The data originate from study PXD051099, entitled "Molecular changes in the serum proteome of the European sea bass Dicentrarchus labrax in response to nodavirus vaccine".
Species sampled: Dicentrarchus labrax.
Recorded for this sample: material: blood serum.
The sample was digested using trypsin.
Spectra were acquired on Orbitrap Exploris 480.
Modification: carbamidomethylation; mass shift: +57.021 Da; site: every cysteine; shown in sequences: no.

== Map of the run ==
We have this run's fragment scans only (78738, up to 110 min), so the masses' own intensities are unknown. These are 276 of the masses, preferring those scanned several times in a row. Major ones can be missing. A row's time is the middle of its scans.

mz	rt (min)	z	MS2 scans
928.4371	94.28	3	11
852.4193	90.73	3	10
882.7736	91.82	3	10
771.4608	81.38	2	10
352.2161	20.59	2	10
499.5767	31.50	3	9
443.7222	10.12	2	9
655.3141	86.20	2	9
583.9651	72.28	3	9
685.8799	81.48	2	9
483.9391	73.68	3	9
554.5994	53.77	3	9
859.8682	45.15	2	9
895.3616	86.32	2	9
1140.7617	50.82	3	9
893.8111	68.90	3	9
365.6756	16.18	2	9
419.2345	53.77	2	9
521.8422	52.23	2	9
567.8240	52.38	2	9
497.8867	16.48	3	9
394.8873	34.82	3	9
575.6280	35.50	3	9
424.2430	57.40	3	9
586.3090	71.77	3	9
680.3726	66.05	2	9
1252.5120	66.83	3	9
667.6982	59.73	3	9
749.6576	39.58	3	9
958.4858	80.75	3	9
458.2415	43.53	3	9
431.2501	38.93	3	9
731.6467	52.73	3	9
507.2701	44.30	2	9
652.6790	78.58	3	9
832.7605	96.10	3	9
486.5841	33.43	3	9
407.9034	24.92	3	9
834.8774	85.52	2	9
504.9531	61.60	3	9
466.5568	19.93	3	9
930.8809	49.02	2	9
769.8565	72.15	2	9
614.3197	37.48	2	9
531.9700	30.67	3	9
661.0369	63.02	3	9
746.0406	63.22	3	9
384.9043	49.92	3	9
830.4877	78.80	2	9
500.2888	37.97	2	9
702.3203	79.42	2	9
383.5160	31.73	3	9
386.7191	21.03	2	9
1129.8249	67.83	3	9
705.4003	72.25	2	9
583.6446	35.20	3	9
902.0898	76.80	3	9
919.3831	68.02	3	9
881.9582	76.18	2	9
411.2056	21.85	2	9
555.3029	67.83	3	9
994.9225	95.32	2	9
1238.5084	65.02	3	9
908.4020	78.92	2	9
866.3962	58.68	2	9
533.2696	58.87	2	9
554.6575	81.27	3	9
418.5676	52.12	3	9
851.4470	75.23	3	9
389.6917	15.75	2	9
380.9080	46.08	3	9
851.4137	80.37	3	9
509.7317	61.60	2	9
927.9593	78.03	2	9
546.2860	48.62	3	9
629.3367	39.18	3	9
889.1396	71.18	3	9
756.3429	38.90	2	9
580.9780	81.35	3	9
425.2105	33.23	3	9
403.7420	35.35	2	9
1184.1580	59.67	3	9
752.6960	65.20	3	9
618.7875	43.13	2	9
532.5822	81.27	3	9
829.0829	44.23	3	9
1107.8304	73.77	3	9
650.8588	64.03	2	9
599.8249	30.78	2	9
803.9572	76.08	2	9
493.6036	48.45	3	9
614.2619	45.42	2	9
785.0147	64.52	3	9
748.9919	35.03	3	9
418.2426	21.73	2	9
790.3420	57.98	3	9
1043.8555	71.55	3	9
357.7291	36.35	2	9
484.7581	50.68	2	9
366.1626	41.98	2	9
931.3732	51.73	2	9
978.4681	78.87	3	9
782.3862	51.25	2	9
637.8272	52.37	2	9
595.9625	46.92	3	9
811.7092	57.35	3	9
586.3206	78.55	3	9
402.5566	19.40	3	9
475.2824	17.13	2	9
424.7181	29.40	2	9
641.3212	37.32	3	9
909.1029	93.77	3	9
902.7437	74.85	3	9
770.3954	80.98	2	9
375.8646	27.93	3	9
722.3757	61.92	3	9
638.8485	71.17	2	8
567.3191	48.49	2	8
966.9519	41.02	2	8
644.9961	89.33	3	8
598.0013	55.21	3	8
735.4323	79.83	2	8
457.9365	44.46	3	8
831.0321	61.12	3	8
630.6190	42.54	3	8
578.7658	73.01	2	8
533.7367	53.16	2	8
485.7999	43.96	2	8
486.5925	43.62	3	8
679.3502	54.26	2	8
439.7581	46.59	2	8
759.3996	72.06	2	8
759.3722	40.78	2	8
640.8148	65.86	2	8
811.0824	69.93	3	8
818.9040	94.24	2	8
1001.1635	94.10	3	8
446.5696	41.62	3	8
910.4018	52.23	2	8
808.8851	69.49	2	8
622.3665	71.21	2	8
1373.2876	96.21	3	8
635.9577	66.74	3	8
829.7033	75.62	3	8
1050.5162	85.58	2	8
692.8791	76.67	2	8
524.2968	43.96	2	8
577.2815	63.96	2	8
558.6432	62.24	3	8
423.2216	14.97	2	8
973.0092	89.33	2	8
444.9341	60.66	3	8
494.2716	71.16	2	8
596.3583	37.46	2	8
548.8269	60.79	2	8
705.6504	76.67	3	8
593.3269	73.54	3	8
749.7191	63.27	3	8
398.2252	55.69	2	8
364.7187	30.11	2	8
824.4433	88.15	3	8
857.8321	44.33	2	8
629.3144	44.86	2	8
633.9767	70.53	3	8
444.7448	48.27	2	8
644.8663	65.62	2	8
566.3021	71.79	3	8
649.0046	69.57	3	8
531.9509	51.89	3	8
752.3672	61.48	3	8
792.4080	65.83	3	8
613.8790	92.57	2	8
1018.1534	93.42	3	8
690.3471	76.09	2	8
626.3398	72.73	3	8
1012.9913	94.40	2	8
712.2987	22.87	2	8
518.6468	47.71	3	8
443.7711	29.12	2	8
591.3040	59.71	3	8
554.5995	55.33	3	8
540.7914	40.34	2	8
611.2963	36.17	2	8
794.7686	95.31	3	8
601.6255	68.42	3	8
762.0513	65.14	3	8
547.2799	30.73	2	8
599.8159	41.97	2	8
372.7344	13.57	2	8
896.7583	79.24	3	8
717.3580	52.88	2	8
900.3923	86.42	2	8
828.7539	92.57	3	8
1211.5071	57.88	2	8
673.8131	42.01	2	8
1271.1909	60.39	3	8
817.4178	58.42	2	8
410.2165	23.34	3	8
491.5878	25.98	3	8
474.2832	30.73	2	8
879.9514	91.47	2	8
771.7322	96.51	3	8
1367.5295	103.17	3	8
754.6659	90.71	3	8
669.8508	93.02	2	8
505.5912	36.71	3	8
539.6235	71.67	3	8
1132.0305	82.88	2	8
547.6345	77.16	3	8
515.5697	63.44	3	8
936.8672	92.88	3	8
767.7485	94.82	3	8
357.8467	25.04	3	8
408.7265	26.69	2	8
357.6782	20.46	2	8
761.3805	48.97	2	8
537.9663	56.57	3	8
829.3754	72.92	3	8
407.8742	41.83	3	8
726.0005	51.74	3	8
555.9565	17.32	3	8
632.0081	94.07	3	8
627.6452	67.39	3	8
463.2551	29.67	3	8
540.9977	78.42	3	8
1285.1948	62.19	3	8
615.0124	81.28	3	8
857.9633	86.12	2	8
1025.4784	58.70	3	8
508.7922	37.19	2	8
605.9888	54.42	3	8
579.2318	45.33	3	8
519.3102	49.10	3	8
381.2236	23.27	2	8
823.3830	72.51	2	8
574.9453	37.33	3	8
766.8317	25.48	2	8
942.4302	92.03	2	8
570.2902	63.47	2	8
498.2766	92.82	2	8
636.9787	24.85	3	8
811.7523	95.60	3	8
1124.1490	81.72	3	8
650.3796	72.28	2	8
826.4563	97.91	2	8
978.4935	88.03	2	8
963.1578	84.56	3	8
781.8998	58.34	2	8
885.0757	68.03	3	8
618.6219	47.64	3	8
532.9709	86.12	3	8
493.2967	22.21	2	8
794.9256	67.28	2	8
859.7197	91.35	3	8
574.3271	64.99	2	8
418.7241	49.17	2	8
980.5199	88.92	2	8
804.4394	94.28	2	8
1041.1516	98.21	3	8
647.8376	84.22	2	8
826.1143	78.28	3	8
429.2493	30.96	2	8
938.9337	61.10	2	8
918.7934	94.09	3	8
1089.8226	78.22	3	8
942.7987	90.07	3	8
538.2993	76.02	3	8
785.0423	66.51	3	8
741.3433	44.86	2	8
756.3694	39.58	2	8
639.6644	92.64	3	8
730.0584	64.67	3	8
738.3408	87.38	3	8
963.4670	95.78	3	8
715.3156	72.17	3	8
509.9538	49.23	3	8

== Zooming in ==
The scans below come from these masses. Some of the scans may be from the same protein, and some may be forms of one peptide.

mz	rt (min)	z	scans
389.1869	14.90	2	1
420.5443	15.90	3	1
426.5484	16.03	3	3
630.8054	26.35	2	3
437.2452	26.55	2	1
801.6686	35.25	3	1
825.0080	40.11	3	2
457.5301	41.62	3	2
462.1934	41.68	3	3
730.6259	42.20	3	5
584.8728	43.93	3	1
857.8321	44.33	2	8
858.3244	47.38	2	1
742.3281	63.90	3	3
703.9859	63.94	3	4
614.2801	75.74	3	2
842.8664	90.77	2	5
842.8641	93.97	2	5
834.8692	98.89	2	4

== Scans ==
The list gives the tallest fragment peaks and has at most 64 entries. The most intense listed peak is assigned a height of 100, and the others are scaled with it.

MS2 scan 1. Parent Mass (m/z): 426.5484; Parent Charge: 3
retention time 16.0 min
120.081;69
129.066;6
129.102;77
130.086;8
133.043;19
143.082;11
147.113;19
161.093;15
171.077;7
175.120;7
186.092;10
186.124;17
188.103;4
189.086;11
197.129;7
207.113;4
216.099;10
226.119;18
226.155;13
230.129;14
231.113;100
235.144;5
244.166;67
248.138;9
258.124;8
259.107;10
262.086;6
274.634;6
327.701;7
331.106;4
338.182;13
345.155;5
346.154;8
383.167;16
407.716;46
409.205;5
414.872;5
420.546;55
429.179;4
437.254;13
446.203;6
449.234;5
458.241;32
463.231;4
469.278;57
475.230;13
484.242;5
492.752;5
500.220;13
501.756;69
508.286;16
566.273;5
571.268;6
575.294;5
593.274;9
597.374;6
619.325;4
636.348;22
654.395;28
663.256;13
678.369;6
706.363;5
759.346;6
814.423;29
Peak labels: 147.113 [y1 +K]; 244.166 [y2 +P]; 469.278 [y4 +PQ]; 235.144 [y4 2+]; 597.374 [y5 +K]; 654.395 [y6 +G]; 327.701 [y6 2+]; 814.423 [y7 +C]; 407.716 [y7 2+]; 458.241 [y8 2+ +T]; 501.756 [y9 2+ +S]; 575.294 [y10 2+ +F]; 566.273 [b10 2+]; 129.102 [y1-H2O]; 130.086 [y1-NH3]; 226.155 [y2-H2O]; 449.234 [y8-H2O 2+]; 492.752 [y9-H2O 2+]; 258.124 [b2-H2O]; 259.107 [b2-NH3]; 345.155 [b3-H2O]; 446.203 [b4-H2O]; 663.256 [b6-H2O]; 248.138 [a2]; 420.546 [parent-H2O 3+]; 161.093 [int(ST-CO)]; 171.077 [int(ST-H2O)]; 186.124 [int(GK)]; 189.086 [int(ST)]; 226.119 [int(PQ)]; 262.086 [int(TC)]; 346.154 [int(CGK)]; 120.081 [Imm-F]; 133.043 [Imm-C(cam)]
Candidate: QFSTCGKPQPK
Conf.: near certain
Competing matches: none

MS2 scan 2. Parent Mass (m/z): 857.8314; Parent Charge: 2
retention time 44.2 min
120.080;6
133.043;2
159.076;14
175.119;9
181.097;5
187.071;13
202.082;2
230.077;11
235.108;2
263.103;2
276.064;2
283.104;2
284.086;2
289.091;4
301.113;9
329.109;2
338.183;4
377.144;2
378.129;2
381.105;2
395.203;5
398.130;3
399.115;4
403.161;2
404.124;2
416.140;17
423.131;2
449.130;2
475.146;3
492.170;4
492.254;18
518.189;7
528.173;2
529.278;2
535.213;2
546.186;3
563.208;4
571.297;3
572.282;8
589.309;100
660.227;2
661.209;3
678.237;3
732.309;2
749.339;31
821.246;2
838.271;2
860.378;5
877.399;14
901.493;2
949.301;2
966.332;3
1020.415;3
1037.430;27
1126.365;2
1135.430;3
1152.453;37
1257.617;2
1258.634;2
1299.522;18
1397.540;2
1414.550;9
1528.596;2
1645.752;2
Peak labels: 175.119 [y1 +R]; 338.183 [y2 +Y]; 395.203 [y3 +G]; 492.254 [y4 +P]; 589.309 [y5 +P]; 749.339 [y6 +C]; 877.399 [y7 +Q]; 1037.430 [y8 +C]; 1152.453 [y9 +D]; 1299.522 [y10 +F]; 1414.550 [y11 +D]; 1528.596 [y12 +N]; 187.071 [b2 +DA]; 301.113 [b3 +N]; 416.140 [b4 +D]; 563.208 [b5 +F]; 678.237 [b6 +D]; 838.271 [b7 +C]; 966.332 [b8 +Q]; 1126.365 [b9 +C]; 572.282 [y5-NH3]; 732.309 [y6-NH3]; 860.378 [y7-NH3]; 1135.430 [y9-NH3]; 283.104 [b3-H2O]; 284.086 [b3-NH3]; 398.130 [b4-H2O]; 399.115 [b4-NH3]; 546.186 [b5-NH3]; 660.227 [b6-H2O]; 661.209 [b6-NH3]; 821.246 [b7-NH3]; 949.301 [b8-NH3]; 159.076 [a2]; 535.213 [a5]; 202.082 [int(ND-CO)]; 230.077 [int(ND)]; 235.108 [int(DF-CO)]; 263.103 [int(DF)]; 276.064 [int(DC)]; 377.144 [int(NDF)]; 378.129 [int(DFD)]; 404.124 [int(DCQ)]; 423.131 [int(FDC)]; 449.130 [int(CQC)]; 492.170 [int(NDFD)]; 120.080 [Imm-F]; 133.043 [Imm-C(cam)]
Candidate: DANDFDCQCPPGYR
Conf.: near certain
Competing matches: none

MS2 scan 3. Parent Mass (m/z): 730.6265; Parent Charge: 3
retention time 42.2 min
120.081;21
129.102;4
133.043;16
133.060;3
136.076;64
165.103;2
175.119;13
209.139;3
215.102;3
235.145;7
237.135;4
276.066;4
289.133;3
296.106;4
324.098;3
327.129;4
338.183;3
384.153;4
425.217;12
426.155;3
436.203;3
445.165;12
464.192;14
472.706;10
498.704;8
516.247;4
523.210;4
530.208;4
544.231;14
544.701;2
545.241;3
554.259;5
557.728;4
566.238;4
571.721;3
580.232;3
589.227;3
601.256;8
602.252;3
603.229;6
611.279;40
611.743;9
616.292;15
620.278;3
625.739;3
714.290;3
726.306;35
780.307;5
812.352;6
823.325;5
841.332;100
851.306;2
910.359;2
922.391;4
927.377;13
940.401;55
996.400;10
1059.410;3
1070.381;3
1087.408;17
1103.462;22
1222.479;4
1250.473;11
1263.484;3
Peak labels: 175.119 [y1 +R]; 338.183 [y2 +Y]; 425.217 [y3 +S]; 554.259 [y4 +E]; 611.279 [y5 +G]; 726.306 [y6 +D]; 841.332 [y7 +D]; 940.401 [y8 +V]; 1103.462 [y9 +Y]; 1263.484 [y10 +C]; 445.165 [b3 +FCH]; 544.231 [b4 +V]; 601.256 [b5 +G]; 812.352 [b7 +PN]; 927.377 [b8 +D]; 464.192 [b8 2+]; 1087.408 [b9 +C]; 1250.473 [b10 +Y]; 625.739 [b10 2+]; 823.325 [y7-H2O]; 922.391 [y8-H2O]; 910.359 [b8-NH3]; 1070.381 [b9-NH3]; 1059.410 [a9]; 1222.479 [a10]; 209.139 [int(HV-CO)]; 215.102 [int(VD)]; 237.135 [int(HV)]; 276.066 [int(DC)]; 327.129 [int(PND)]; 384.153 [int(GPND)]; 120.081 [Imm-F]; 133.043 [Imm-C(cam)]; 136.076 [Imm-Y]
Candidate: FCHVGPNDCYVDDGESYR
Conf.: near certain
Competing matches: none

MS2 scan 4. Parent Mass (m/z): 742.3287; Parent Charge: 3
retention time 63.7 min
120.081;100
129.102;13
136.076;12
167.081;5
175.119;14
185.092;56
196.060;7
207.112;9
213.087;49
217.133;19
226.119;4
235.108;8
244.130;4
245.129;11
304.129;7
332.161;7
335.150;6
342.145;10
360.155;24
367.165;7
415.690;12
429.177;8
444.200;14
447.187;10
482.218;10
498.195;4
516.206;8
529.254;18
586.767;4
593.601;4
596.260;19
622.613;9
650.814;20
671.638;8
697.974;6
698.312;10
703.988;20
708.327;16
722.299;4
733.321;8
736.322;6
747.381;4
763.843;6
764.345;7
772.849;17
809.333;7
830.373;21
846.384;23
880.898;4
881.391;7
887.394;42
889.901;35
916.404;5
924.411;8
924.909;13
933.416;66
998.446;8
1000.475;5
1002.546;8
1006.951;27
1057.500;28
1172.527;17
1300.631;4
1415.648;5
Peak labels: 175.119 [y1 +R]; 335.150 [y2 +C]; 482.218 [y3 +F]; 596.260 [y4 +N]; 733.321 [y5 +H]; 367.165 [y5 2+]; 830.373 [y6 +P]; 415.690 [y6 2+]; 887.394 [y7 +G]; 444.200 [y7 2+]; 1000.475 [y8 +L]; 1057.500 [y9 +G]; 529.254 [y9 2+]; 1172.527 [y10 +D]; 586.767 [y10 2+]; 1300.631 [y11 +K]; 650.814 [y11 2+]; 1415.648 [y12 +D]; 708.327 [y12 2+]; 772.849 [y13 2+ +E]; 846.384 [y14 2+ +F]; 889.901 [y15 2+ +S]; 933.416 [y16 2+ +S]; 622.613 [y16 3+]; 1006.951 [y17 2+ +F]; 671.638 [y17 3+]; 703.988 [y18 3+ +P]; 213.087 [b2 +DP]; 360.155 [b3 +F]; 447.187 [b4 +S]; 698.312 [b13 2+]; 763.843 [y13-H2O 2+]; 880.898 [y15-H2O 2+]; 881.391 [y15-NH3 2+]; 924.411 [y16-H2O 2+]; 924.909 [y16-NH3 2+]; 998.446 [y17-NH3 2+]; 342.145 [b3-H2O]; 429.177 [b4-H2O]; 516.206 [b5-H2O]; 185.092 [a2]; 332.161 [a3]; 736.322 [parent-H2O 3+]; 207.112 [int(FS-CO)]; 217.133 [int(PF-CO)]; 235.108 [int(FS)]; 244.130 [int(DK)]; 245.129 [int(PF)]; 120.081 [Imm-F]; 764.345 [y13-H2O 2+ isotope]
Candidate: DPFSSFEDKDGLGPHNFCR
Conf.: near certain
Competing matches: none

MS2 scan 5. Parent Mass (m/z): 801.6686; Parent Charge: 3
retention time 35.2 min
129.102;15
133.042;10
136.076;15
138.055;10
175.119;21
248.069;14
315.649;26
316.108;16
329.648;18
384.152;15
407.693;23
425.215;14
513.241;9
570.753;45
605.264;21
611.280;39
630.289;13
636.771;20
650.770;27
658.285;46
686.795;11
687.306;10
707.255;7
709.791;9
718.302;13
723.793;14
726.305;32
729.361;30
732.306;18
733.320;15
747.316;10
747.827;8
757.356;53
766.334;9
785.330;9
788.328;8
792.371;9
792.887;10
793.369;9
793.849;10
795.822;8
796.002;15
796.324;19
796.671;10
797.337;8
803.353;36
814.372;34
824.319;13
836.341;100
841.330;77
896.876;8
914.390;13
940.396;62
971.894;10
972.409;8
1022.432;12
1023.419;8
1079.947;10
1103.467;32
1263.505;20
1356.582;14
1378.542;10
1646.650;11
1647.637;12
Against scan 3, the neutral mass is about 213.13 Da heavier. Shared peaks include that scan's y1, y3, y5, y6, y7, y8, y9 and y10. Moved by the same mass, divided by the ion's charge: scan 3's b3 to 658.285 (b5 here), b4 to 757.356 (b6 here), b5 to 814.372 (b7 here), b8 2+ to 570.753 (b10 2+ here), b10 2+ to 732.306 (b12 2+ here).
Peak labels: 175.119 [y1 +R]; 425.215 [y3 +SY]; 611.280 [y5 +GE]; 726.305 [y6 +D]; 841.330 [y7 +D]; 940.396 [y8 +V]; 1103.467 [y9 +Y]; 1263.505 [y10 +C]; 1378.542 [y11 +D]; 1646.650 [y14 +GPN]; 658.285 [b5]; 329.648 [b5 2+]; 757.356 [b6 +V]; 814.372 [b7 +G]; 407.693 [b7 2+]; 513.241 [b9 2+ +PN]; 570.753 [b10 2+ +D]; 650.770 [b11 2+ +C]; 732.306 [b12 2+ +Y]; 896.876 [b15 2+ +VDD]; 723.793 [b12-NH3 2+]; 630.289 [a5]; 729.361 [a6]; 796.002 [parent-NH3 3+]; 384.152 [int(GPND)]; 133.042 [Imm-C(cam)]; 136.076 [Imm-Y]
Candidate: GRFCHVGPNDCYVDDGESYR
Conf.: near certain
Competing matches: none

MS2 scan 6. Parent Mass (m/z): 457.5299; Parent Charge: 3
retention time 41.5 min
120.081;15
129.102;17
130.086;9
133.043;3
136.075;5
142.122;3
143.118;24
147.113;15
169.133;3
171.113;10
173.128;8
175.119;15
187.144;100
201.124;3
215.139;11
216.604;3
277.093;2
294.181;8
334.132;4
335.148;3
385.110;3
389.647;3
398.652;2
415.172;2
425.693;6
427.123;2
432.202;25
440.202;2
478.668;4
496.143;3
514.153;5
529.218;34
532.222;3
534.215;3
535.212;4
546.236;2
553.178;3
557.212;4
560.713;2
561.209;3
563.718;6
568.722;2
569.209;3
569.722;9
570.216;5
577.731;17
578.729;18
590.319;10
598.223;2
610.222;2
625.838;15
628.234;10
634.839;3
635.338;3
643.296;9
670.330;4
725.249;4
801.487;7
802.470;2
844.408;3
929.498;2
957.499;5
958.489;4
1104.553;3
Peak labels: 175.119 [y1 +R]; 335.148 [y2 +C]; 432.202 [y3 +P]; 216.604 [y3 2+]; 546.236 [y4 +N]; 643.296 [y5 +P]; 398.652 [y6 2+ +E(al)]; 478.668 [y7 2+ +C]; 535.212 [y8 2+ +L]; 578.729 [y9 2+ +S]; 215.139 [b2 +TL]; 415.172 [y3-NH3]; 529.218 [y4-NH3]; 389.647 [y6-H2O 2+]; 569.722 [y9-H2O 2+]; 570.216 [y9-NH3 2+]; 187.144 [a2]; 173.128 [int(LS-CO)]; 201.124 [int(LS)]; 427.123 [int(LCE(al))]; 514.153 [int(SLCE(al))]; 133.043 [Imm-C(cam)]
Candidate: TLSLCEPNPCR + an aluminium ion in place of three protons (+23.958 Da) (site open)
Conf.: very likely
Competing matches: none

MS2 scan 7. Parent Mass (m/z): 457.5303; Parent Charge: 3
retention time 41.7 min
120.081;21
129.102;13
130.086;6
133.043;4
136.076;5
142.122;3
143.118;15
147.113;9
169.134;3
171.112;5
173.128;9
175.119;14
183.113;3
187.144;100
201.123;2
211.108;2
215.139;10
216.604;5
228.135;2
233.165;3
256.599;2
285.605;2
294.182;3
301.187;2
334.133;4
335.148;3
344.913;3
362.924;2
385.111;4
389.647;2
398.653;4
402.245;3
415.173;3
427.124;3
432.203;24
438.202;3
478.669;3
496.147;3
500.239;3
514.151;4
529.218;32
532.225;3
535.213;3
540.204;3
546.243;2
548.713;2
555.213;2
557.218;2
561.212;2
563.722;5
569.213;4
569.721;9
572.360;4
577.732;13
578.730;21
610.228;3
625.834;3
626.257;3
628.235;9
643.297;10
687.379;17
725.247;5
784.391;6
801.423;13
Same precursor as scan 6 and at about the same time. The peaks in common include scan 6's y3, y3 2+, y4, y5, y6 2+, y7 2+, y8 2+ and y9 2+.
Peak labels: 175.119 [y1 +R]; 335.148 [y2 +C]; 432.203 [y3 +P]; 216.604 [y3 2+]; 546.243 [y4 +N]; 643.297 [y5 +P]; 398.653 [y6 2+ +E(al)]; 478.669 [y7 2+ +C]; 535.213 [y8 2+ +L]; 578.730 [y9 2+ +S]; 215.139 [b2 +TL]; 415.173 [y3-NH3]; 529.218 [y4-NH3]; 389.647 [y6-H2O 2+]; 569.721 [y9-H2O 2+]; 626.257 [y10-H2O 2+]; 187.144 [a2]; 173.128 [int(LS-CO)]; 183.113 [int(LS-H2O)]; 201.123 [int(LS)]; 427.124 [int(LCE(al))]; 514.151 [int(SLCE(al))]; 133.043 [Imm-C(cam)]
Candidate: TLSLCEPNPCR with an aluminium ion in place of three protons (+23.958 Da); the site is not settled
Conf.: very likely
Competing matches: none

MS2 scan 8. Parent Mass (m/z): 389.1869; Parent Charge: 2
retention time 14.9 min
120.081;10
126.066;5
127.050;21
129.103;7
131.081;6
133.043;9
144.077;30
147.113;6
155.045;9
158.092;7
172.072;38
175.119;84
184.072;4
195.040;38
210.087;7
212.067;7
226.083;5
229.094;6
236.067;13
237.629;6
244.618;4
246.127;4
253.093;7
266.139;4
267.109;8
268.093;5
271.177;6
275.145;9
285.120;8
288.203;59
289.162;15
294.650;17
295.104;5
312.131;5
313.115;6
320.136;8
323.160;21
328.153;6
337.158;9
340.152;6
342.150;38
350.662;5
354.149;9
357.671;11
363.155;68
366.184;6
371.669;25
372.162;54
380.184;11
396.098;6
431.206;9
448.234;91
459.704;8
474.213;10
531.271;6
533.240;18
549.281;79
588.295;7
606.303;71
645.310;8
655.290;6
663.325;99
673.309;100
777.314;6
Peak labels: 175.119 [y1 +R]; 288.203 [y2 +I]; 448.234 [y3 +C]; 549.281 [y4 +T]; 275.145 [y4 2+]; 606.303 [y5 +G]; 663.325 [y6 +G]; 172.072 [b2 +NG]; 229.094 [b3 +G]; 158.092 [y1-NH3]; 271.177 [y2-NH3]; 431.206 [y3-NH3]; 531.271 [y4-H2O]; 266.139 [y4-H2O 2+]; 588.295 [y5-H2O]; 294.650 [y5-H2O 2+]; 645.310 [y6-H2O]; 323.160 [y6-H2O 2+]; 155.045 [b2-NH3]; 212.067 [b3-NH3]; 312.131 [b4-H2O]; 313.115 [b4-NH3]; 144.077 [a2]; 380.184 [parent-H2O 2+]; 133.043 [Imm-C(cam)]
Candidate: NGGTCIR
Conf.: near certain
Competing matches: none

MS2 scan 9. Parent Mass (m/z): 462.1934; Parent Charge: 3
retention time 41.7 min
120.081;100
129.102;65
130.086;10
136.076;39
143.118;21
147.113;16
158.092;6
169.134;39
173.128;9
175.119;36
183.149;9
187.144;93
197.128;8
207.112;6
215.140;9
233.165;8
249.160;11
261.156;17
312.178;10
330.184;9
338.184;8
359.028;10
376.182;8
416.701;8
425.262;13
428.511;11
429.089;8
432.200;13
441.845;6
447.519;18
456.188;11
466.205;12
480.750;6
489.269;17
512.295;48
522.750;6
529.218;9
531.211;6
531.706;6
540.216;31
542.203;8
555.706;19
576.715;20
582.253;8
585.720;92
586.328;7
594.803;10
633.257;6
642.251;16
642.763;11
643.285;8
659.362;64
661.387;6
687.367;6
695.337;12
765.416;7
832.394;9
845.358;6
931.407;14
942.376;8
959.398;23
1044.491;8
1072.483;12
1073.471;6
Compared with scan 7, this peptide measures about 13.99 Da heavier. Recurring here: that scan's b2, y1 and y3. Shifted by that mass, divided by the ion's charge: that scan's y8 2+ to 542.203, y9 2+ to 585.720.
Peak labels: 175.119 [y1 +R]; 432.200 [y3 +PC]; 542.203 [y8 2+]; 585.720 [y9 2+ +S]; 428.511 [y10 3+ +L]; 215.140 [b2 +TL]; 158.092 [y1-NH3]; 529.218 [y4-NH3]; 576.715 [y9-H2O 2+]; 633.257 [y10-H2O 2+]; 197.128 [b2-H2O]; 187.144 [a2]; 456.188 [parent-H2O 3+]
Candidate: TLSLCEPNPCR and a calcium ion in place of two protons (+37.947 Da), position not fixed by the fragments
Conf.: very likely
Competing matches: none

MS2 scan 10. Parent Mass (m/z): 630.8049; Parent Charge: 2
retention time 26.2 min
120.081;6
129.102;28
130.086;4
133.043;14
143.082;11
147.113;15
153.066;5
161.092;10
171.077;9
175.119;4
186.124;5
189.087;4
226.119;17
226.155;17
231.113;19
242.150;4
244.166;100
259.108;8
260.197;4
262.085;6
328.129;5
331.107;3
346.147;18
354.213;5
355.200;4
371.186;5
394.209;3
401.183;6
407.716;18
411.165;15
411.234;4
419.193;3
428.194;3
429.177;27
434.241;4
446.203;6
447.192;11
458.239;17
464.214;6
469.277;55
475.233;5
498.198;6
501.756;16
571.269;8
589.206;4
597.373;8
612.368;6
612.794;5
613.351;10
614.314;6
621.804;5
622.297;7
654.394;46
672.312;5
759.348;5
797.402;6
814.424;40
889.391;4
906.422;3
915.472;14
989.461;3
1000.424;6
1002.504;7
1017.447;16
Against scan 1, this peptide measures about 17.03 Da lighter. Recurring here: that scan's y2, y4, y5, y6, y7, y7 2+, y8 2+ and y9 2+.
Peak labels: 147.113 [y1 +K]; 244.166 [y2 +P]; 469.277 [y4 +PQ]; 597.373 [y5 +K]; 654.394 [y6 +G]; 814.424 [y7 +C]; 407.716 [y7 2+]; 915.472 [y8 +T]; 458.239 [y8 2+]; 1002.504 [y9 +S]; 501.756 [y9 2+]; 259.108 [b2 +(pyro)-QF]; 447.192 [b4 +ST]; 889.391 [b8]; 1017.447 [b9 +Q]; 129.102 [y1-H2O]; 130.086 [y1-NH3]; 226.155 [y2-H2O]; 354.213 [y3-H2O]; 355.200 [y3-NH3]; 797.402 [y7-NH3]; 328.129 [b3-H2O]; 429.177 [b4-H2O]; 589.206 [b5-H2O]; 1000.424 [b9-NH3]; 231.113 [a2]; 419.193 [a4]; 621.804 [parent-H2O 2+]; 622.297 [parent-NH3 2+]; 161.092 [int(ST-CO)]; 171.077 [int(ST-H2O)]; 186.124 [int(GK)]; 189.087 [int(ST)]; 226.119 [int(PQ)]; 262.085 [int(TC)]; 411.234 [int(GKPQ)]; 120.081 [Imm-F]; 133.043 [Imm-C(cam)]
Candidate: (pyro)-QFSTCGKPQPK
Conf.: near certain
Competing matches: none

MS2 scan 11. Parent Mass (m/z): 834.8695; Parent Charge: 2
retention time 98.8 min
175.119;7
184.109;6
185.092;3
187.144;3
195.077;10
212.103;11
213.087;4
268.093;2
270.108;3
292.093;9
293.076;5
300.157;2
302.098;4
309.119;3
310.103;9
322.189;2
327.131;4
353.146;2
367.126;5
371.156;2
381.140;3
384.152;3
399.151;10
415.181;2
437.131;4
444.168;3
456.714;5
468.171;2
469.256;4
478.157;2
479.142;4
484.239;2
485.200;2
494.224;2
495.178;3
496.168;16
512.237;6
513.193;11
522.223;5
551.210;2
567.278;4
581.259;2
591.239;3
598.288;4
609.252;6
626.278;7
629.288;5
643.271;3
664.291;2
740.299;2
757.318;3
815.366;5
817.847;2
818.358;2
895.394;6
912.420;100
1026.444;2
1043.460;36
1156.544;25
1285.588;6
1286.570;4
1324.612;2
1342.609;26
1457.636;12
Peak labels: 175.119 [y1 +R]; 322.189 [y2 +F]; 469.256 [y3 +F]; 629.288 [y4 +C]; 815.366 [y5 +W]; 912.420 [y6 +P]; 456.714 [y6 2+]; 1043.460 [y7 +M]; 1156.544 [y8 +L]; 1285.588 [y9 +E]; 1342.609 [y10 +G]; 1457.636 [y11 +D]; 212.103 [b2 +NP]; 327.131 [b3 +D]; 384.152 [b4 +G]; 513.193 [b5 +E]; 626.278 [b6 +L]; 757.318 [b7 +M]; 895.394 [y6-NH3]; 1026.444 [y7-NH3]; 195.077 [b2-NH3]; 309.119 [b3-H2O]; 310.103 [b3-NH3]; 367.126 [b4-NH3]; 496.168 [b5-NH3]; 609.252 [b6-NH3]; 740.299 [b7-NH3]; 184.109 [a2]; 485.200 [a5]; 598.288 [a6]; 185.092 [int(PD-CO)]; 213.087 [int(PD)]; 270.108 [int(PDG)]; 300.157 [int(GEL)]; 302.098 [int(DGE)]; 399.151 [int(PDGE)]; 415.181 [int(MPW)]; 444.168 [int(PWC)]; 512.237 [int(PDGEL)]; 591.239 [int(PWCF)]
Candidate: NPDGELMPWCFFR
Conf.: near certain
Competing matches: none

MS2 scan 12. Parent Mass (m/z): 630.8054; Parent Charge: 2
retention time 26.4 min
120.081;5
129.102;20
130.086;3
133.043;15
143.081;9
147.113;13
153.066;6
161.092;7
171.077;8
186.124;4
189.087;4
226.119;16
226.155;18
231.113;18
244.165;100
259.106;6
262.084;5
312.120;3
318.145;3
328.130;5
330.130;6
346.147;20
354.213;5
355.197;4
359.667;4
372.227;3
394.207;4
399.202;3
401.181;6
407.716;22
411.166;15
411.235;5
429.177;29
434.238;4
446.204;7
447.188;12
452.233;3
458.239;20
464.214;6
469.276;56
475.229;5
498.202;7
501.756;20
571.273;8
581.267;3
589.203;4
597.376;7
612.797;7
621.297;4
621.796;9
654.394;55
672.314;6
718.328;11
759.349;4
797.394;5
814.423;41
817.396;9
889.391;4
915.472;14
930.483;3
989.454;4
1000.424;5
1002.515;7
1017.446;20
Same precursor as scan 10 and at about the same time. Recurring here: scan 10's y4, y5, y6, y7, y7 2+, y8, y8 2+ and y9 2+.
Peak labels: 147.113 [y1 +K]; 244.165 [y2 +P]; 372.227 [y3 +Q]; 469.276 [y4 +P]; 597.376 [y5 +K]; 654.394 [y6 +G]; 814.423 [y7 +C]; 407.716 [y7 2+]; 915.472 [y8 +T]; 458.239 [y8 2+]; 501.756 [y9 2+ +S]; 259.106 [b2 +(pyro)-QF]; 447.188 [b4 +ST]; 889.391 [b8]; 1017.446 [b9 +Q]; 129.102 [y1-H2O]; 130.086 [y1-NH3]; 226.155 [y2-H2O]; 354.213 [y3-H2O]; 355.197 [y3-NH3]; 797.394 [y7-NH3]; 399.202 [y7-NH3 2+]; 328.130 [b3-H2O]; 429.177 [b4-H2O]; 589.203 [b5-H2O]; 1000.424 [b9-NH3]; 231.113 [a2]; 318.145 [a3]; 989.454 [a9]; 621.796 [parent-H2O 2+]; 161.092 [int(ST-CO)]; 171.077 [int(ST-H2O)]; 186.124 [int(GK)]; 189.087 [int(ST)]; 226.119 [int(PQ)]; 262.084 [int(TC)]; 411.235 [int(GKPQ)]; 120.081 [Imm-F]; 133.043 [Imm-C(cam)]
Candidate: (pyro)-QFSTCGKPQPK
Conf.: near certain
Competing matches: none

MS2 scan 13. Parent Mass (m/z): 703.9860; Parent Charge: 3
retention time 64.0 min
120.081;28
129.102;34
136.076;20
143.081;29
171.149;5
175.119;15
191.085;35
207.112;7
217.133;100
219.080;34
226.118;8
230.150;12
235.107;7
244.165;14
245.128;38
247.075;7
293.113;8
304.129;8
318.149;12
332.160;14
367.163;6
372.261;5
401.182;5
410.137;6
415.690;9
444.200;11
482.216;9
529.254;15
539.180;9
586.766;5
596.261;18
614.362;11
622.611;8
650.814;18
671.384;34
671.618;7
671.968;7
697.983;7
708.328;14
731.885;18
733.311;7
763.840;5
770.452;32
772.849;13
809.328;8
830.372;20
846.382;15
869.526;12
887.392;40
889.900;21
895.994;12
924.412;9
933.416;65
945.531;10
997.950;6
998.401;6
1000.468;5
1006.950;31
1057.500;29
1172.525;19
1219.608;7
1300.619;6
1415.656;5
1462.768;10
Compared with scan 4, this peptide measures about 115.03 Da lighter. Recurring here: that scan's y12, y12 2+, y13 2+, y14 2+, y15 2+, y16 2+, y16 3+ and y17 2+. Moved by the same mass: scan 4's b3 to 245.128 (b2 here), b4 to 332.160 (b3 here).
Peak labels: 175.119 [y1 +R]; 482.216 [y3 +FC]; 596.261 [y4 +N]; 367.163 [y5 2+ +H]; 830.372 [y6 +P]; 415.690 [y6 2+]; 887.392 [y7 +G]; 444.200 [y7 2+]; 1057.500 [y9 +GL]; 529.254 [y9 2+]; 1172.525 [y10 +D]; 586.766 [y10 2+]; 1300.619 [y11 +K]; 650.814 [y11 2+]; 1415.656 [y12 +D]; 708.328 [y12 2+]; 772.849 [y13 2+ +E]; 846.382 [y14 2+ +F]; 889.900 [y15 2+ +S]; 933.416 [y16 2+ +S]; 622.611 [y16 3+]; 1006.950 [y17 2+ +F]; 245.128 [b2 +PF]; 332.160 [b3 +S]; 763.840 [y13-H2O 2+]; 924.412 [y16-H2O 2+]; 997.950 [y17-H2O 2+]; 401.182 [b4-H2O]; 217.133 [a2]; 697.983 [parent-H2O 3+]; 207.112 [int(FS-CO)]; 235.107 [int(FS)]; 120.081 [Imm-F]
Candidate: PFSSFEDKDGLGPHNFCR
Conf.: near certain
Competing matches: none

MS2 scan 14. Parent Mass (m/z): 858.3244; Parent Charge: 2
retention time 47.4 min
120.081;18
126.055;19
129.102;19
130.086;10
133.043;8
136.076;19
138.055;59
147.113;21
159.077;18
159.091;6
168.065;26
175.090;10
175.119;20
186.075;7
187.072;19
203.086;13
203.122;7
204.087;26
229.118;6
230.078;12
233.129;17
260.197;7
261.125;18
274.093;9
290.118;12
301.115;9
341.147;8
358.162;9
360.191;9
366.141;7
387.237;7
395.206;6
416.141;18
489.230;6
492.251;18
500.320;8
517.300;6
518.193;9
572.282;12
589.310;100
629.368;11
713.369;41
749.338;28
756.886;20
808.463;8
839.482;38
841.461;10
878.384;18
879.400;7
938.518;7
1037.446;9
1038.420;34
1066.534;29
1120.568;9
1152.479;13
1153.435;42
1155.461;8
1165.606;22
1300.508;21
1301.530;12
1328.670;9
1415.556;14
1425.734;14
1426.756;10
Against scan 2, the neutral mass is about 0.99 Da heavier. The peaks in common include that scan's b2, b3, b4, y1, y3, y4, y5 and y6. Shifted by that mass: that scan's y7 to 878.384, y8 to 1038.420, y9 to 1153.435, y10 to 1300.508, y11 to 1415.556.
Peak labels: 175.119 [y1 +R]; 395.206 [y3 +GY]; 492.251 [y4 +P]; 589.310 [y5 +P]; 749.338 [y6 +C]; 878.384 [y7 +Q(deam)]; 1038.420 [y8 +C]; 1153.435 [y9 +D]; 1300.508 [y10 +F]; 1415.556 [y11 +D]; 187.072 [b2 +DA]; 301.115 [b3 +N]; 416.141 [b4 +D]; 572.282 [y5-NH3]; 159.077 [a2]; 120.081 [Imm-F]; 133.043 [Imm-C(cam)]; 136.076 [Imm-Y]
Candidate: DANDFDCQ(deam)CPPGYR
Conf.: near certain
Competing matches: none

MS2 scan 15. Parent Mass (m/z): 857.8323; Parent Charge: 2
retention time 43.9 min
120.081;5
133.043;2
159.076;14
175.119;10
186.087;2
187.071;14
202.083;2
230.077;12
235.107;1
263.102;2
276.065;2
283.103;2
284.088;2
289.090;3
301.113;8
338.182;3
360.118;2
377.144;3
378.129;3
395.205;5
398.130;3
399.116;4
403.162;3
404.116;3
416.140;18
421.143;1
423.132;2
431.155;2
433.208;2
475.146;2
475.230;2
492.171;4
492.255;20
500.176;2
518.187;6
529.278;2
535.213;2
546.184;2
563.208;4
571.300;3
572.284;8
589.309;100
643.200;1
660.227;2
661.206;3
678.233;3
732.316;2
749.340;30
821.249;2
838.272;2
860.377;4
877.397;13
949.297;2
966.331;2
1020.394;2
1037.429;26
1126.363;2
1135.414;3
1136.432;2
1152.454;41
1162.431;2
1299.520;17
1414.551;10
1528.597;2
The same precursor as scan 2 and at about the same time. Recurring here: that scan's y5, y6, y7, y8, y9, y10, y11 and y12.
Peak labels: 175.119 [y1 +R]; 338.182 [y2 +Y]; 395.205 [y3 +G]; 492.255 [y4 +P]; 589.309 [y5 +P]; 749.340 [y6 +C]; 877.397 [y7 +Q]; 1037.429 [y8 +C]; 1152.454 [y9 +D]; 1299.520 [y10 +F]; 1414.551 [y11 +D]; 1528.597 [y12 +N]; 187.071 [b2 +DA]; 301.113 [b3 +N]; 416.140 [b4 +D]; 563.208 [b5 +F]; 678.233 [b6 +D]; 838.272 [b7 +C]; 966.331 [b8 +Q]; 1126.363 [b9 +C]; 475.230 [y4-NH3]; 572.284 [y5-NH3]; 732.316 [y6-NH3]; 860.377 [y7-NH3]; 1020.394 [y8-NH3]; 283.103 [b3-H2O]; 284.088 [b3-NH3]; 398.130 [b4-H2O]; 399.116 [b4-NH3]; 546.184 [b5-NH3]; 660.227 [b6-H2O]; 661.206 [b6-NH3]; 821.249 [b7-NH3]; 949.297 [b8-NH3]; 159.076 [a2]; 535.213 [a5]; 186.087 [int(AN)]; 202.083 [int(ND-CO)]; 230.077 [int(ND)]; 235.107 [int(DF-CO)]; 263.102 [int(DF)]; 276.065 [int(DC)]; 377.144 [int(NDF)]; 378.129 [int(DFD)]; 423.132 [int(FDC)]; 492.171 [int(NDFD)]; 120.081 [Imm-F]; 133.043 [Imm-C(cam)]
Candidate: DANDFDCQCPPGYR
Conf.: near certain
Competing matches: none

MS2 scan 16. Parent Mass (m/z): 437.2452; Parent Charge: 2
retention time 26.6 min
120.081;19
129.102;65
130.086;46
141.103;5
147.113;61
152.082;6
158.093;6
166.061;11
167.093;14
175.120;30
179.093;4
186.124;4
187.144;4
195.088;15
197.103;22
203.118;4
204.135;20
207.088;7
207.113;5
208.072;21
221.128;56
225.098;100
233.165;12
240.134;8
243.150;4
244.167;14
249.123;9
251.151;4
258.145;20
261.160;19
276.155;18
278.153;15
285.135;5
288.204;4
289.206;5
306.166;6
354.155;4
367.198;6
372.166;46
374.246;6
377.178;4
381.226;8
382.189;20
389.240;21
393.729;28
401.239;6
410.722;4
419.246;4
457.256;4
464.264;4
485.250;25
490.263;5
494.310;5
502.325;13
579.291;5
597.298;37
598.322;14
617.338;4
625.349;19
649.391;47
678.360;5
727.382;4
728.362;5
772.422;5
Peak labels: 147.113 [y1 +K]; 276.155 [y2 +E]; 389.240 [y3 +L]; 502.325 [y4 +I]; 649.391 [y5 +F]; 393.729 [y6 2+ +H]; 225.098 [b2 +SH]; 372.166 [b3 +F]; 485.250 [b4 +I]; 727.382 [b6 +LE]; 129.102 [y1-H2O]; 130.086 [y1-NH3]; 258.145 [y2-H2O]; 243.150 [y4-NH3 2+]; 207.088 [b2-H2O]; 354.155 [b3-H2O]; 197.103 [a2]; 457.256 [a4]; 233.165 [int(FI-CO)]; 261.160 [int(FI)]; 285.135 [int(HF)]; 374.246 [int(FIL)]; 120.081 [Imm-F]
Candidate: SHFILEK
Conf.: near certain
Competing matches: none

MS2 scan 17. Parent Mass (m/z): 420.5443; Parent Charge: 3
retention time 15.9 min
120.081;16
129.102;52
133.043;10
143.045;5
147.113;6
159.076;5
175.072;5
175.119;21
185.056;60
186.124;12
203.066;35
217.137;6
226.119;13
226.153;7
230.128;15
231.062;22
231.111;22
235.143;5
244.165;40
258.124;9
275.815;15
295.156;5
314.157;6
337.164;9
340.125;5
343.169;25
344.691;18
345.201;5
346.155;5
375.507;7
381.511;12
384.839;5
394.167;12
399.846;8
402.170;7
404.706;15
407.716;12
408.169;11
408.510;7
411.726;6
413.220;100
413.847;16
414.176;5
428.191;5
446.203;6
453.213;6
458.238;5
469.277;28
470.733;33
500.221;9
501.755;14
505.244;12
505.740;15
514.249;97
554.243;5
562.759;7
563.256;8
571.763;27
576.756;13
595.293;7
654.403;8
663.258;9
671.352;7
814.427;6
Relative to scan 1, this peptide measures about 18.01 Da lighter. The peaks in common include scan 1's y1, y2, y4, y4 2+, y7, y7 2+ and y8 2+.
Peak labels: 147.113 [y1 +K]; 244.165 [y2 +P]; 469.277 [y4 +PQ]; 235.143 [y4 2+]; 814.427 [y7 +CGK]; 407.716 [y7 2+]; 458.238 [y8 2+ +T]; 446.203 [b4]; 663.258 [b6 +CG]; 129.102 [y1-H2O]; 226.153 [y2-H2O]; 258.124 [b2-H2O]; 428.191 [b4-H2O]; 500.221 [b9-NH3 2+]; 120.081 [Imm-F]; 133.043 [Imm-C(cam)]
Candidate: QFS(-h2o)TCGKPQPK
Conf.: toss-up
Competing matches: QFST(-h2o)CGKPQPK [long shot]
The doubt is over which residue is modified.

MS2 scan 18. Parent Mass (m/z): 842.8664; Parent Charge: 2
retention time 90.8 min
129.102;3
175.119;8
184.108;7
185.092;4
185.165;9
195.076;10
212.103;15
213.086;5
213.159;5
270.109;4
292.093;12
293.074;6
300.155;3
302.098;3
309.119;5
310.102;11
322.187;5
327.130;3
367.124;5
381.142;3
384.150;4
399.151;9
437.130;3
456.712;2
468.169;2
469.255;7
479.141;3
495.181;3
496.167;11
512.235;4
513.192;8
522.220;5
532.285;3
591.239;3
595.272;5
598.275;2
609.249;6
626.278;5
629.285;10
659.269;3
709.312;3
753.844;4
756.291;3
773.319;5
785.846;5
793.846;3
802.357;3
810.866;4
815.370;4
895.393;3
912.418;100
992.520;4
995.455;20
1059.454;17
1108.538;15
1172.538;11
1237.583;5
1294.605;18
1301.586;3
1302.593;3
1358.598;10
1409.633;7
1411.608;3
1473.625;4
Against scan 11, this peptide measures about 15.99 Da heavier. Recurring here: scan 11's b6, y1, y2, y3, y4, y5, y6 and y6 2+. Moved by the same mass: that scan's b7 to 773.319, y7 to 1059.454, y8 to 1172.538, y9 to 1301.586, y10 to 1358.598.
Peak labels: 175.119 [y1 +R]; 322.187 [y2 +F]; 469.255 [y3 +F]; 629.285 [y4 +C]; 815.370 [y5 +W]; 912.418 [y6 +P]; 456.712 [y6 2+]; 1059.454 [y7 +M(ox)]; 1172.538 [y8 +L]; 1301.586 [y9 +E]; 1358.598 [y10 +G]; 1473.625 [y11 +D]; 785.846 [y12 2+ +P]; 212.103 [b2 +NP]; 327.130 [b3 +D]; 384.150 [b4 +G]; 513.192 [b5 +E]; 626.278 [b6 +L]; 773.319 [b7 +M(ox)]; 895.393 [y6-NH3]; 995.455 [y7-CH4SO]; 1108.538 [y8-CH4SO]; 1237.583 [y9-CH4SO]; 1294.605 [y10-CH4SO]; 1409.633 [y11-CH4SO]; 753.844 [y12-CH4SO 2+]; 195.076 [b2-NH3]; 309.119 [b3-H2O]; 310.102 [b3-NH3]; 367.124 [b4-NH3]; 495.181 [b5-H2O]; 496.167 [b5-NH3]; 609.249 [b6-NH3]; 709.312 [b7-CH4SO]; 756.291 [b7-NH3]; 184.108 [a2]; 810.866 [parent-CH4SO 2+]; 185.092 [int(PD-CO)]; 213.086 [int(PD)]; 270.109 [int(PDG)]; 300.155 [int(GEL)]; 302.098 [int(DGE)]; 399.151 [int(PDGE)]; 512.235 [int(PDGEL)]; 591.239 [int(PWCF)]; 659.269 [int(PDGELM(ox))]; 1302.593 [y9 isotope]
Candidate: NPDGELM(ox)PWCFFR
Conf.: near certain
Competing matches: none

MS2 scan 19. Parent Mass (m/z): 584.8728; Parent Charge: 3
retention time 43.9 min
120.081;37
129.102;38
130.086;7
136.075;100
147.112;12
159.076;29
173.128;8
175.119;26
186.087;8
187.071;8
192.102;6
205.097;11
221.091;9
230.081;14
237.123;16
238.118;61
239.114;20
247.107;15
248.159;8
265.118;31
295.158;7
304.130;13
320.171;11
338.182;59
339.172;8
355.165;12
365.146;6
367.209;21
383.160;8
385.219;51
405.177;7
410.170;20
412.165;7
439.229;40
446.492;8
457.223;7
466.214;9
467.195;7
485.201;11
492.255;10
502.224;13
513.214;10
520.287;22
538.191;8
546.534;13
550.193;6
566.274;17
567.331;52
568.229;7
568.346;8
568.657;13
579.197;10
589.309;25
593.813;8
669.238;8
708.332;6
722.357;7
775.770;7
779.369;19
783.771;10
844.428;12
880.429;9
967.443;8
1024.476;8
Peak labels: 175.119 [y1 +R]; 338.182 [y2 +Y]; 492.255 [y4 +PG]; 589.309 [y5 +P]; 295.158 [y5 2+]; 669.238 [y10 2+]; 783.771 [y12 2+ +ND]; 546.534 [y13 3+ +A]; 187.071 [b2 +DA]; 320.171 [y2-H2O]; 238.118 [y4-NH3 2+]; 159.076 [a2]; 579.197 [parent-NH3 3+]; 412.165 [int(CPPG)]; 120.081 [Imm-F]; 136.075 [Imm-Y]
Candidate: DANDFDCQCPPGYR with a calcium ion in place of two protons (+37.947 Da) (unlocalised)
Conf.: toss-up
Competing matches: none

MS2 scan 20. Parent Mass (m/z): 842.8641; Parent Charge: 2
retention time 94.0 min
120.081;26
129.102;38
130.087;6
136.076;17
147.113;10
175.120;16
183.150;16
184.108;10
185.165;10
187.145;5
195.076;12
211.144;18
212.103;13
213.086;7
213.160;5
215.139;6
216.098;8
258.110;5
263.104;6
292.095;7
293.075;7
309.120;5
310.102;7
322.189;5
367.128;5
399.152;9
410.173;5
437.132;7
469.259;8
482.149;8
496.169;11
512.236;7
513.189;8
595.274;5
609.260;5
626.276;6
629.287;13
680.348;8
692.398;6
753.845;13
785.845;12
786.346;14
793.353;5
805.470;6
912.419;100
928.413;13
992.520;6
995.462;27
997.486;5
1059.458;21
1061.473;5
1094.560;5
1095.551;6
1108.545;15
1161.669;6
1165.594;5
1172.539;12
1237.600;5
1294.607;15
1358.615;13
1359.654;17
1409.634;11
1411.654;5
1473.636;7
Same precursor as scan 18, but 3 min later. Shared peaks include scan 18's y3, y4, y6, y7, y8, y10, y11 and y12 2+.
Peak labels: 175.120 [y1 +R]; 322.189 [y2 +F]; 469.259 [y3 +F]; 629.287 [y4 +C]; 912.419 [y6 +PW]; 1059.458 [y7 +M(ox)]; 1172.539 [y8 +L]; 1358.615 [y10 +GE]; 1473.636 [y11 +D]; 785.845 [y12 2+ +P]; 212.103 [b2 +NP]; 513.189 [b5 +DGE]; 626.276 [b6 +L]; 995.462 [y7-CH4SO]; 1108.545 [y8-CH4SO]; 1294.607 [y10-CH4SO]; 1409.634 [y11-CH4SO]; 753.845 [y12-CH4SO 2+]; 195.076 [b2-NH3]; 309.120 [b3-H2O]; 310.102 [b3-NH3]; 367.128 [b4-NH3]; 496.169 [b5-NH3]; 609.260 [b6-NH3]; 184.108 [a2]; 213.086 [int(PD)]; 399.152 [int(PDGE)]; 512.236 [int(PDGEL)]; 120.081 [Imm-F]; 786.346 [y12 2+ isotope]
Candidate: NPDGELM(ox)PWCFFR
Conf.: near certain
Competing matches: none

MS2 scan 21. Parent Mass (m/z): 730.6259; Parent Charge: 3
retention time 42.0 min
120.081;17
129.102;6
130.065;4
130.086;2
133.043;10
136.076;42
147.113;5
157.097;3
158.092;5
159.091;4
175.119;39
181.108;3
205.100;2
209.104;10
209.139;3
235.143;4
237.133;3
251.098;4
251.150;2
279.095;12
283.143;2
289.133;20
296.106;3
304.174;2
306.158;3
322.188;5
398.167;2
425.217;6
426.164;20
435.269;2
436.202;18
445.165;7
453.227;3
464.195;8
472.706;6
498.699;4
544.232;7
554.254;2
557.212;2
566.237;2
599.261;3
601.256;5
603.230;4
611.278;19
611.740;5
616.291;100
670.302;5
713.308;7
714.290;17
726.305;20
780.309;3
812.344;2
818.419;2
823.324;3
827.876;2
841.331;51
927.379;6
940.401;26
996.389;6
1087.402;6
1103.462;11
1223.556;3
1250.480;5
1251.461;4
Same precursor as scan 3 and at about the same time. Recurring here: scan 3's y1, y3, y4, y5, y6, y7, y8 and y9.
Peak labels: 175.119 [y1 +R]; 425.217 [y3 +SY]; 554.254 [y4 +E]; 611.278 [y5 +G]; 726.305 [y6 +D]; 841.331 [y7 +D]; 940.401 [y8 +V]; 1103.462 [y9 +Y]; 445.165 [b3 +FCH]; 544.232 [b4 +V]; 601.256 [b5 +G]; 812.344 [b7 +PN]; 927.379 [b8 +D]; 464.195 [b8 2+]; 1087.402 [b9 +C]; 1250.480 [b10 +Y]; 158.092 [y1-NH3]; 823.324 [y7-H2O]; 398.167 [b7-NH3 2+]; 129.102 [int(VG-CO)]; 157.097 [int(VG)]; 209.139 [int(HV-CO)]; 237.133 [int(HV)]; 120.081 [Imm-F]; 133.043 [Imm-C(cam)]; 136.076 [Imm-Y]
Candidate: FCHVGPNDCYVDDGESYR
Conf.: near certain
Competing matches: none

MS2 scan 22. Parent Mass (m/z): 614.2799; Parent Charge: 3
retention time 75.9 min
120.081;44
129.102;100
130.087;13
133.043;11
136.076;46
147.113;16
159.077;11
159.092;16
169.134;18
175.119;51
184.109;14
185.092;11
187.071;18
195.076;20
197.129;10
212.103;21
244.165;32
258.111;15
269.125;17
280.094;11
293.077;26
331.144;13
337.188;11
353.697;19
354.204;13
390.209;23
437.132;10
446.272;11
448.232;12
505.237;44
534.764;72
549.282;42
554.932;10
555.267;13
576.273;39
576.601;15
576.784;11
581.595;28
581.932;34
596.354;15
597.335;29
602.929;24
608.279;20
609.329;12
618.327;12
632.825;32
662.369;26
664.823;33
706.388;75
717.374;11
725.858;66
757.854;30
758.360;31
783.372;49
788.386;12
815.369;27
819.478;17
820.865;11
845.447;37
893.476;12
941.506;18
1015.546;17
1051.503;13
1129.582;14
Compared with scan 18, the neutral mass is about 156.10 Da heavier. Shared peaks include scan 18's b2 and y1. Moved by the same mass, divided by the ion's charge: that scan's y6 2+ to 534.764 (y7 2+ here).
Peak labels: 175.119 [y1 +R]; 534.764 [y7 2+]; 608.279 [y8 2+ +M(ox)]; 664.823 [y9 2+ +L]; 757.854 [y11 2+ +GE]; 815.369 [y12 2+ +D]; 212.103 [b2 +NP]; 632.825 [y9-CH4SO 2+]; 725.858 [y11-CH4SO 2+]; 783.372 [y12-CH4SO 2+]; 195.076 [b2-NH3]; 184.109 [a2]; 120.081 [Imm-F]; 133.043 [Imm-C(cam)]; 159.092 [Imm-W]; 758.360 [y11 2+ isotope]
Candidate: NPDGELM(ox)PWCFFRR
Conf.: very likely
Competing matches: none

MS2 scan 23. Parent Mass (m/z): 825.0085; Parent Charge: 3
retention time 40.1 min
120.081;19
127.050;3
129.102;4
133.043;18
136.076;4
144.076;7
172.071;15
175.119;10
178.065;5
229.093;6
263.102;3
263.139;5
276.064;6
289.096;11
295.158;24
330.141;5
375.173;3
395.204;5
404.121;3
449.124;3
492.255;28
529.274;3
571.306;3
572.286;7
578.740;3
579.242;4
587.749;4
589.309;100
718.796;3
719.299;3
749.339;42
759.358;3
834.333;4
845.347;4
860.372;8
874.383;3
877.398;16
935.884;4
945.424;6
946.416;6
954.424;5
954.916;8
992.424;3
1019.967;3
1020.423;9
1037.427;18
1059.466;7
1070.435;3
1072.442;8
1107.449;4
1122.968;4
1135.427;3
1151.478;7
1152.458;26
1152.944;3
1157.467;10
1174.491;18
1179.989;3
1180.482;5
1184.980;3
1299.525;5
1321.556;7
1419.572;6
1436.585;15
Relative to scan 15, the neutral mass is about 758.35 Da heavier. Shared peaks include that scan's y3, y4, y5, y6, y7, y8, y9 and y10. Moved by the same mass: that scan's b2 to 945.424 (b9 here), b3 to 1059.466 (b10 here), b4 to 1174.491 (b11 here), b5 to 1321.556 (b12 here), b6 to 1436.585 (b13 here).
Peak labels: 175.119 [y1 +R]; 395.204 [y3 +GY]; 492.255 [y4 +P]; 589.309 [y5 +P]; 295.158 [y5 2+]; 749.339 [y6 +C]; 375.173 [y6 2+]; 877.398 [y7 +Q]; 1037.427 [y8 +C]; 1152.458 [y9 +D]; 1299.525 [y10 +F]; 935.884 [y15 2+]; 992.424 [y16 2+ +I]; 1072.442 [y17 2+ +C]; 1122.968 [y18 2+ +T]; 1151.478 [y19 2+ +G]; 1179.989 [y20 2+ +G]; 172.071 [b2 +NG]; 229.093 [b3 +G]; 330.141 [b4 +T]; 759.358 [b7 +CIR]; 874.383 [b8 +D]; 945.424 [b9 +A]; 1059.466 [b10 +N]; 1174.491 [b11 +D]; 587.749 [b11 2+]; 1321.556 [b12 +F]; 1436.585 [b13 +D]; 718.796 [b13 2+]; 572.286 [y5-NH3]; 860.372 [y7-NH3]; 1135.427 [y9-NH3]; 1157.467 [b11-NH3]; 578.740 [b11-H2O 2+]; 144.076 [a2]; 263.102 [int(DF)]; 276.064 [int(DC)]; 289.096 [int(CQ)]; 404.121 [int(DCQ)]; 449.124 [int(CQC)]; 120.081 [Imm-F]; 133.043 [Imm-C(cam)]; 136.076 [Imm-Y]; 579.242 [b11-H2O 2+ isotope]; 719.299 [b13 2+ isotope]; 1180.482 [y20 2+ isotope]
Candidate: NGGTCIRDANDFDCQCPPGYR
Conf.: near certain
Competing matches: none

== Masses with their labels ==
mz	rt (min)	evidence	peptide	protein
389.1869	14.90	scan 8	NGGTCIR	trypsin (A0A8C4NXA2)
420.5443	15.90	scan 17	QFS(-h2o)TCGKPQPK (uncertain)	trypsin (A0A8C4NXA2), if the peptide is right
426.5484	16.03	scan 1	QFSTCGKPQPK	trypsin (A0A8C4NXA2)
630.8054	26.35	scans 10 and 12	(pyro)-QFSTCGKPQPK	trypsin (A0A8C4NXA2)
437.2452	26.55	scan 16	SHFILEK	trypsin (A0A8C4NXA2)
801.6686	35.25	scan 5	GRFCHVGPNDCYVDDGESYR	trypsin (A0A8C4NXA2)
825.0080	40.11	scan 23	NGGTCIRDANDFDCQCPPGYR	trypsin (A0A8C4NXA2)
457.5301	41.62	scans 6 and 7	TLSLCEPNPCR with an aluminium ion in place of three protons (+23.958 Da); the site is not settled	trypsin (A0A8C4NXA2)
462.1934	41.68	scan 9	TLSLCEPNPCR + a calcium ion in place of two protons (+37.947 Da) (site open)	trypsin (A0A8C4NXA2)
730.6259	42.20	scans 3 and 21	FCHVGPNDCYVDDGESYR	trypsin (A0A8C4NXA2)
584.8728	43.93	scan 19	DANDFDCQCPPGYR with a calcium ion in place of two protons (+37.947 Da); the site is not settled (only a guess)	trypsin (A0A8C4NXA2), if the peptide is right
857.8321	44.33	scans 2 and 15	DANDFDCQCPPGYR	trypsin (A0A8C4NXA2)
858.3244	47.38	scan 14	DANDFDCQ(deam)CPPGYR	trypsin (A0A8C4NXA2)
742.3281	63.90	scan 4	DPFSSFEDKDGLGPHNFCR	trypsin (A0A8C4NXA2)
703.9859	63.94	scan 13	PFSSFEDKDGLGPHNFCR	trypsin (A0A8C4NXA2)
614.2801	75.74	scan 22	NPDGELM(ox)PWCFFRR	trypsin (A0A8C4NXA2)
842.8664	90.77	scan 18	NPDGELM(ox)PWCFFR	trypsin (A0A8C4NXA2)
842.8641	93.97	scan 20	NPDGELM(ox)PWCFFR	trypsin (A0A8C4NXA2)
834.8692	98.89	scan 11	NPDGELMPWCFFR	trypsin (A0A8C4NXA2)

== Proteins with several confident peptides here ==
- Scans 1, 2, 3, 4, 5, 6, 7, 8, 9, 10, 11, 12, 13, 14, 15, 16, 18, 20, 21, 22 and 23: 12 peptides of trypsin (A0A8C4NXA2). These scans cover residues 139-190, 207-213, 216-248 and 318-328 of its 579 residues. Scans 17 and 19 may belong here too.